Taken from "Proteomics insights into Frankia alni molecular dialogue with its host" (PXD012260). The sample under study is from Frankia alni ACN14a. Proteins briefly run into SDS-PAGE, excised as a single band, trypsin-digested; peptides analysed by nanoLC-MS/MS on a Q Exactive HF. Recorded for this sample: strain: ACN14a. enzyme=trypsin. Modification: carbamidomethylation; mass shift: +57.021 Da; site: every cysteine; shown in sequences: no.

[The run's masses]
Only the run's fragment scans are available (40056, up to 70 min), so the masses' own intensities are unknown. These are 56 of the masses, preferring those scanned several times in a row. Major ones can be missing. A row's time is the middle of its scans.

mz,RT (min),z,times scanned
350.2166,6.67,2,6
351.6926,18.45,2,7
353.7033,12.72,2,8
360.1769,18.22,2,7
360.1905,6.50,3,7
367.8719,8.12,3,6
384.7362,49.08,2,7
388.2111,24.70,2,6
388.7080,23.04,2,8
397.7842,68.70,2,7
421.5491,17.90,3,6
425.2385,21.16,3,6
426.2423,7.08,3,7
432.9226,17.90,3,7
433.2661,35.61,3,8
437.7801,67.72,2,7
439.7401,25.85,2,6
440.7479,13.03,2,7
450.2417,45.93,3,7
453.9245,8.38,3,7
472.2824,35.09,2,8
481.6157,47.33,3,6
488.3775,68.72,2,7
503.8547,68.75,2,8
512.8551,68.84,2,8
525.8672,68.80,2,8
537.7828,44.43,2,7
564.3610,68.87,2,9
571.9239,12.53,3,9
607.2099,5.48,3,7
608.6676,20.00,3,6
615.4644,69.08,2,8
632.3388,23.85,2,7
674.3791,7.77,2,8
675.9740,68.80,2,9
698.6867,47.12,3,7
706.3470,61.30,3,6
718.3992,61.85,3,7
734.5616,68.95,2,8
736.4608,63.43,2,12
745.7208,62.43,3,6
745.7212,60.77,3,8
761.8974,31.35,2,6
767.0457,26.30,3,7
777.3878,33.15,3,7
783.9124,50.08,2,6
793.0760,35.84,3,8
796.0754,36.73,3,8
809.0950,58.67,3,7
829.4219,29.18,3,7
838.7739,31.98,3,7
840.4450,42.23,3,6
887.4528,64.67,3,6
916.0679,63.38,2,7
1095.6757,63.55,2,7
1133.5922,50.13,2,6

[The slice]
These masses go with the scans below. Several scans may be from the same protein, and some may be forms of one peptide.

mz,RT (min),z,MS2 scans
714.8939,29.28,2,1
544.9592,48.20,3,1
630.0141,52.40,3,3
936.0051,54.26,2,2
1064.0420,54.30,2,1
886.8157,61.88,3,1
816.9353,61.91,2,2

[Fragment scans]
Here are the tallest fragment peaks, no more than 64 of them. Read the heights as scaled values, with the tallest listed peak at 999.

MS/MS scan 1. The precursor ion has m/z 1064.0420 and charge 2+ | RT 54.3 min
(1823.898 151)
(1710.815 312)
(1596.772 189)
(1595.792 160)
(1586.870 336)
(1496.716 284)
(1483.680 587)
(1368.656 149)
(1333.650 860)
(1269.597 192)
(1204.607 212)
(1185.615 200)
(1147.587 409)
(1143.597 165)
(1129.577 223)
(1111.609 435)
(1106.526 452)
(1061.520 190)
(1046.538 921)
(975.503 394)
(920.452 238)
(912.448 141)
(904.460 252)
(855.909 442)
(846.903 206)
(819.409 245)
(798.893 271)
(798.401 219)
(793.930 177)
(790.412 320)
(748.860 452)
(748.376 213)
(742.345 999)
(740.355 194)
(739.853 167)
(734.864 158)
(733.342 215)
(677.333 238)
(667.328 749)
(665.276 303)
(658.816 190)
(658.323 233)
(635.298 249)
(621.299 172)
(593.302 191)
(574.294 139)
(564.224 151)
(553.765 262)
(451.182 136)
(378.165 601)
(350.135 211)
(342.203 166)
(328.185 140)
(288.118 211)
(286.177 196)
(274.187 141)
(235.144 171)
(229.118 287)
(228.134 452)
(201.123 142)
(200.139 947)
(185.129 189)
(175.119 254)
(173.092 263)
Candidate sequences: {"NLPTGHGLNAATGEYVDLIAT": "99%"}
Explained peaks:
ion	m/z
b(2)	228.134
b(7)	677.333
b(8)	790.412
b(9)	904.460
b(10)	975.503
b(11)	1046.538
b(12)	1147.587
b(12) 2+	574.294
b(13)	1204.607
b(14)	1333.650
b(14) 2+	667.328
b(15)	1496.716
b(15) 2+	748.860
b(16)	1595.792
b(16) 2+	798.401
b(17)	1710.815
b(17) 2+	855.909
b(18)	1823.898
b(18) 2+	912.448
y(2)-H2O	173.092
y(3)-H2O	286.177
b(12)-H2O	1129.577
b(14)-H2O 2+	658.323
b(14)-NH3 2+	658.816
b(15)-H2O 2+	739.853
b(15)-NH3 2+	740.355
b(17)-H2O 2+	846.903
a(2)	200.139
internal-IA	185.129
internal-DL-CO	201.123
internal-DL	229.118
internal-TGE	288.118
internal-VDL	328.185
internal-DLI	342.203
internal-GEY	350.135
internal-YVD	378.165
internal-TGEY	451.182

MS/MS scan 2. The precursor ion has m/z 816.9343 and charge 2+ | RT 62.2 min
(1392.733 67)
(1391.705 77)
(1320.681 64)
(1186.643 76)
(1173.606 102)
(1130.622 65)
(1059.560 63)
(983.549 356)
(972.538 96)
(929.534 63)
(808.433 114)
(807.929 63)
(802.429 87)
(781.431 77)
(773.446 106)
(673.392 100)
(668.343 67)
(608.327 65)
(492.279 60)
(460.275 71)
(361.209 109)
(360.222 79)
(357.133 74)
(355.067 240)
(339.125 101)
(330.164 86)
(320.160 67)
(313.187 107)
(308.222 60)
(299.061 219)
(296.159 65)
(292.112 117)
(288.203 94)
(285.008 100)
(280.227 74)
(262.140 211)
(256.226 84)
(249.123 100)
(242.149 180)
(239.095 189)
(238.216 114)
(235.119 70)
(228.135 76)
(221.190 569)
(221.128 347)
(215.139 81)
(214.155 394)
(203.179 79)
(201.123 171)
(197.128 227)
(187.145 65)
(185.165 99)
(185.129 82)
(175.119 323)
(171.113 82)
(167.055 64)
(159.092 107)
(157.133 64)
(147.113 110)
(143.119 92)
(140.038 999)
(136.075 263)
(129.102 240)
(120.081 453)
Candidate sequences: {"QIAFNSGLEGGVVVDK": "99%"}
Explained peaks:
ion	m/z
y(1)	147.113
y(2)	262.140
y(3)	361.209
y(4)	460.275
y(7)	673.392
y(8)	802.429
y(10)	972.538
y(11)	1059.560
y(13)	1320.681
y(14)	1391.705
b(2)	242.149
b(3)	313.187
b(12)	1173.606
y(1)-H2O	129.102
b(3)-NH3	296.159
a(2)	214.155
prec-H2O 2+	807.929
prec-NH3 2+	808.433
immonium F	120.081

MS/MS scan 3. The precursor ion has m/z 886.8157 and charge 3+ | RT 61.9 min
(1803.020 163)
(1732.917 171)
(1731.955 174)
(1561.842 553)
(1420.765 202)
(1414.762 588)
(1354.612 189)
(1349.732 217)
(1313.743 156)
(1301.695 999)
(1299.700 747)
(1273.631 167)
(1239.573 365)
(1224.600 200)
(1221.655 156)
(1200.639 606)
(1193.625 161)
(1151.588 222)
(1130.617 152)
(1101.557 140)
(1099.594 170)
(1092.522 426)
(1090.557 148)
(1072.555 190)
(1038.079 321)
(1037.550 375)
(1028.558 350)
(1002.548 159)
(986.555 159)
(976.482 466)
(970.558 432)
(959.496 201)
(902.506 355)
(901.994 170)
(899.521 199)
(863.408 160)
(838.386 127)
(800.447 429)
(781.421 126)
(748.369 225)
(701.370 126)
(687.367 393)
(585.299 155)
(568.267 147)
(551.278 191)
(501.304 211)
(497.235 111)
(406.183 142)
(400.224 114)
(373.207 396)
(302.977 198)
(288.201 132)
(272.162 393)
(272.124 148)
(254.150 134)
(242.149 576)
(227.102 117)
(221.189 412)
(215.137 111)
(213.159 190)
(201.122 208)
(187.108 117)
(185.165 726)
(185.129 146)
Candidate sequences: {"SALQNAASIAGLFLTTEAVIADKPEK": "99%"}
Explained peaks:
ion	m/z
y(3)	373.207
y(3) 2+	187.108
y(4)	501.304
y(6)	687.367
y(7)	800.447
y(8)	899.521
y(9)	970.558
y(10)	1099.594
y(11)	1200.639
y(12)	1301.695
y(13)	1414.762
y(14)	1561.842
y(14) 2+	781.421
y(16)	1731.955
y(17)	1803.020
y(17) 2+	901.994
b(3)	272.162
b(4)	400.224
b(6)	585.299
y(4)-H2O 2+	242.149
y(20)-H2O 2+	1028.558
b(3)-H2O	254.150
b(5)-NH3	497.235
b(6)-NH3	568.267
internal-AL	185.129
internal-VI-CO	185.165
internal-SI	201.122
internal-VI	213.159
internal-LT	215.137
internal-PE	227.102

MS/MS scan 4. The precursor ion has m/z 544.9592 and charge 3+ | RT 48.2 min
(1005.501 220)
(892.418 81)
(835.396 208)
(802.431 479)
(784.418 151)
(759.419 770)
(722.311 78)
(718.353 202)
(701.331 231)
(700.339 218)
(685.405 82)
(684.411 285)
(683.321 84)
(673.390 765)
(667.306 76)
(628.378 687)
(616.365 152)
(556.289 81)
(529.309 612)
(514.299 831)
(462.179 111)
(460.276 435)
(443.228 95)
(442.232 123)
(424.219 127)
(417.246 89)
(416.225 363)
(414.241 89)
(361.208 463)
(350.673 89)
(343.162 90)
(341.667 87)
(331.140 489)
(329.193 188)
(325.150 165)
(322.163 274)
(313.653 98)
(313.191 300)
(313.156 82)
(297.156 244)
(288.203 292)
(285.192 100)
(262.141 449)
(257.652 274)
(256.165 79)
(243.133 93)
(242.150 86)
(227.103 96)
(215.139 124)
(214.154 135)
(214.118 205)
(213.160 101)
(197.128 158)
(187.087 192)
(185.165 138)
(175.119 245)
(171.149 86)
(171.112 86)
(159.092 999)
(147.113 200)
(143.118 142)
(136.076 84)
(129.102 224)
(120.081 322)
Same neutral mass as scan 2, at another charge, but 14 min earlier. The peaks in common include that scan's b(2), b(3), y(1), y(2), y(3), y(4), y(7) and y(8).
Candidate sequences: {"QIAFNSGLEGGVVVDK": "99%"}
Explained peaks:
ion	m/z
y(1)	147.113
y(2)	262.141
y(3)	361.208
y(4)	460.276
y(6)	616.365
y(7)	673.390
y(8)	802.431
b(2)	242.150
b(3)	313.191
b(7)	718.353
y(1)-H2O	129.102
y(8)-H2O	784.418
b(4)-NH3	443.228
b(5)-H2O	556.289
b(7)-H2O	700.339
b(7)-NH3	701.331
a(2)	214.154
a(3)	285.192
internal-GGV	214.118
internal-GVV	256.165
internal-EGGV	343.162
immonium F	120.081
Looks chimeric with: LPSHAVDDLGLPELR/3 at m/z 544.63, with y(1) 175.119, y(2) 288.203, y(3) 417.246, y(4) 514.299, b(8) 835.396, b(10) 1005.501

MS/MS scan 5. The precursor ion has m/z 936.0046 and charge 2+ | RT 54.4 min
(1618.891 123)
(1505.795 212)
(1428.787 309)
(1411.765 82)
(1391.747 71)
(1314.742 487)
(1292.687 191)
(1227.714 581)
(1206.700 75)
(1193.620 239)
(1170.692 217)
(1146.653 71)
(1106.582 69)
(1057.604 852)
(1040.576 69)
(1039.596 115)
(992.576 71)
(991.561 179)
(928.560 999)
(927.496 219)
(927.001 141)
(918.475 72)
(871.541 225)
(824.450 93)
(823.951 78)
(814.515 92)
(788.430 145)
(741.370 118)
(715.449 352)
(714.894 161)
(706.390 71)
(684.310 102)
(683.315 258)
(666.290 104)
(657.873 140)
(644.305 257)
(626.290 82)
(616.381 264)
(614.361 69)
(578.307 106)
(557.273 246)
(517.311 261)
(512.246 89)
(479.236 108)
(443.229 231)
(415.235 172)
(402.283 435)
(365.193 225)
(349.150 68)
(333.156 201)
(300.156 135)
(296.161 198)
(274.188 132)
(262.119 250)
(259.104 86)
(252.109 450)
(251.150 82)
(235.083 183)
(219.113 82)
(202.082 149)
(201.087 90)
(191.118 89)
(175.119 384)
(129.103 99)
Candidate sequences: {"[Gln->pyro-Glu]-QIAFNSGLEGGVVVDKVR": "99%"}
Explained peaks:
ion	m/z
y(1)	175.119
y(2)	274.188
y(3)	402.283
y(4)	517.311
y(5)	616.381
y(6)	715.449
y(7)	814.515
y(8)	871.541
y(9)	928.560
y(10)	1057.604
y(11)	1170.692
y(12)	1227.714
y(12) 2+	614.361
y(13)	1314.742
y(13) 2+	657.873
y(14)	1428.787
y(14) 2+	714.894
y(15) 2+	788.430
y(16) 2+	823.951
b(3)	296.161
b(4)	443.229
b(5)	557.273
b(6)	644.305
y(10)-H2O	1039.596
y(10)-NH3	1040.576
y(14)-NH3	1411.765
b(6)-H2O	626.290
b(7)-H2O	683.315
a(4)	415.235
prec-H2O 2+	927.001
prec-NH3 2+	927.496
internal-AF-CO	191.118
internal-NS	202.082
internal-AF	219.113
internal-NSG	259.104
internal-FN	262.119
internal-GLE	300.156
internal-AFN	333.156
internal-FNS	349.150
y(16) 2+ isotope	824.450

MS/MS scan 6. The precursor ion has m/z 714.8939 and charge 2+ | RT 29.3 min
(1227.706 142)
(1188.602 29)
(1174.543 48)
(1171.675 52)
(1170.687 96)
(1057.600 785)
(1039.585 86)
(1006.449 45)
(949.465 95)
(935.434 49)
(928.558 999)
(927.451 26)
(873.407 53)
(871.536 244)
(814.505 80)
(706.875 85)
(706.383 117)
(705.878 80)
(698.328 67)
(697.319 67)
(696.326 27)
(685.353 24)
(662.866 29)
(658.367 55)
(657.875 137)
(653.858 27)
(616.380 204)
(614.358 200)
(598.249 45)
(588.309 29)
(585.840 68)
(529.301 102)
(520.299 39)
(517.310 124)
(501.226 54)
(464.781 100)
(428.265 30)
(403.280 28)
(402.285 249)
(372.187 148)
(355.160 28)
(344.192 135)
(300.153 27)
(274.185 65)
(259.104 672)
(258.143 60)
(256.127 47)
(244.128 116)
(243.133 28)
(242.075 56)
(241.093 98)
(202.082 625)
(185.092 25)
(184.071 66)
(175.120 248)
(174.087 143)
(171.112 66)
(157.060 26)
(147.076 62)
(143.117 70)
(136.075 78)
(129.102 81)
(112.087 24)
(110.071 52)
Against scan 5, this peptide measures about 442.22 Da lighter. The peaks in common include scan 5's y(7), y(8), y(9), y(10), y(11), y(12), y(12) 2+ and y(13) 2+. Shifted by that mass: that scan's b(6) to 202.082 (b(2) here).
Candidate sequences: {"NSGLEGGVVVDKVR": "99%"}
Explained peaks:
ion	m/z
y(1)	175.120
y(2)	274.185
y(3)	402.285
y(4)	517.310
y(5)	616.380
y(7)	814.505
y(8)	871.536
y(9)	928.558
y(9) 2+	464.781
y(10)	1057.600
y(10) 2+	529.301
y(11)	1170.687
y(11) 2+	585.840
y(12)	1227.706
y(12) 2+	614.358
y(13) 2+	657.875
b(2)	202.082
b(3)	259.104
b(4)	372.187
b(5)	501.226
y(10)-H2O	1039.585
y(10)-H2O 2+	520.299
b(2)-H2O	184.071
b(3)-H2O	241.093
b(3)-NH3	242.075
b(4)-NH3	355.160
b(7)-NH3	598.249
b(8)-H2O	696.326
b(8)-NH3	697.319
a(2)	174.087
a(4)	344.192
prec-H2O 2+	705.878
prec-NH3 2+	706.383
internal-GL-CO	143.117
internal-GL	171.112
internal-LE	243.133
internal-DK	244.128
internal-SGL	258.143
internal-GLE	300.153
immonium R-NH3	112.087

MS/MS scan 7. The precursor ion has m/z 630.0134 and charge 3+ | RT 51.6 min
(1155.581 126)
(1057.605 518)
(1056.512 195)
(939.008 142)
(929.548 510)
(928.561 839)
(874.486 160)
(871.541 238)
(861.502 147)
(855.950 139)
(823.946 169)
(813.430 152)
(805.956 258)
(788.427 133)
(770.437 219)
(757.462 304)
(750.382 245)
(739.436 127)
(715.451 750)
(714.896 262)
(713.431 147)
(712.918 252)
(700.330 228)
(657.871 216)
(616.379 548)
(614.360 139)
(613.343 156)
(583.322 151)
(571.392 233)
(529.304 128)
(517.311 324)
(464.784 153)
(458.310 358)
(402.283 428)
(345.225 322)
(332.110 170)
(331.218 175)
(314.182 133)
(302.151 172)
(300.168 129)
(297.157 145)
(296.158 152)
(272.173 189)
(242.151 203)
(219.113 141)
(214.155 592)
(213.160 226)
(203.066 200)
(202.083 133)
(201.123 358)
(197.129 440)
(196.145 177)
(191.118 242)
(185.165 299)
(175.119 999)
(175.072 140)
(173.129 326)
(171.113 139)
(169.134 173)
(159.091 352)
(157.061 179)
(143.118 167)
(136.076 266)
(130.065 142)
Relative to scan 5, the neutral mass is about 17.02 Da heavier. Recurring here: scan 5's y(8), y(9), y(10), y(12) 2+, y(13) 2+, y(14) 2+, y(15) 2+ and y(16) 2+.
Candidate sequences: {"QIAFNSGLEGGVVVDKVR": "99%"}
Explained peaks:
ion	m/z
y(1)	175.119
y(3)	402.283
y(4)	517.311
y(5)	616.379
y(6)	715.451
y(8)	871.541
y(9)	928.561
y(9) 2+	464.784
y(10)	1057.605
y(10) 2+	529.304
y(12) 2+	614.360
y(13) 2+	657.871
y(14) 2+	714.896
y(15) 2+	788.427
y(16) 2+	823.946
b(2)	242.151
b(3)-NH3	296.158
b(8)-H2O	813.430
b(11)-H2O	1056.512
b(12)-H2O	1155.581
a(2)	214.155
internal-GL-CO	143.118
internal-GL	171.113
internal-AF-CO	191.118
internal-NS	202.083
internal-AF	219.113

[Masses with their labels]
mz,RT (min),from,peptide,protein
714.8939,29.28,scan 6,NSGLEGGVVVDKVR,groEL4 (or a close relative)
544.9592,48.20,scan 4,QIAFNSGLEGGVVVDK,groEL4 (or a close relative)
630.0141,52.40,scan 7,QIAFNSGLEGGVVVDKVR,groEL4 (or a close relative)
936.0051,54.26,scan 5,[Gln->pyro-Glu]-QIAFNSGLEGGVVVDKVR,groEL4 (or a close relative)
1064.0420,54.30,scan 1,NLPTGHGLNAATGEYVDLIAT,groEL4 (or a close relative)
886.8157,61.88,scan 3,SALQNAASIAGLFLTTEAVIADKPEK,groEL4
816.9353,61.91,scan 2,QIAFNSGLEGGVVVDK,groEL4 (or a close relative)

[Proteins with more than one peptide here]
- Scans 1, 2, 3, 4, 5, 6 and 7: 5 peptides of Chaperonin GroEL 4 (groEL4, Q0RB64). These scans cover residues 451-489 and 500-525 of its 540 residues. 4 of the peptides could also come from a close relative.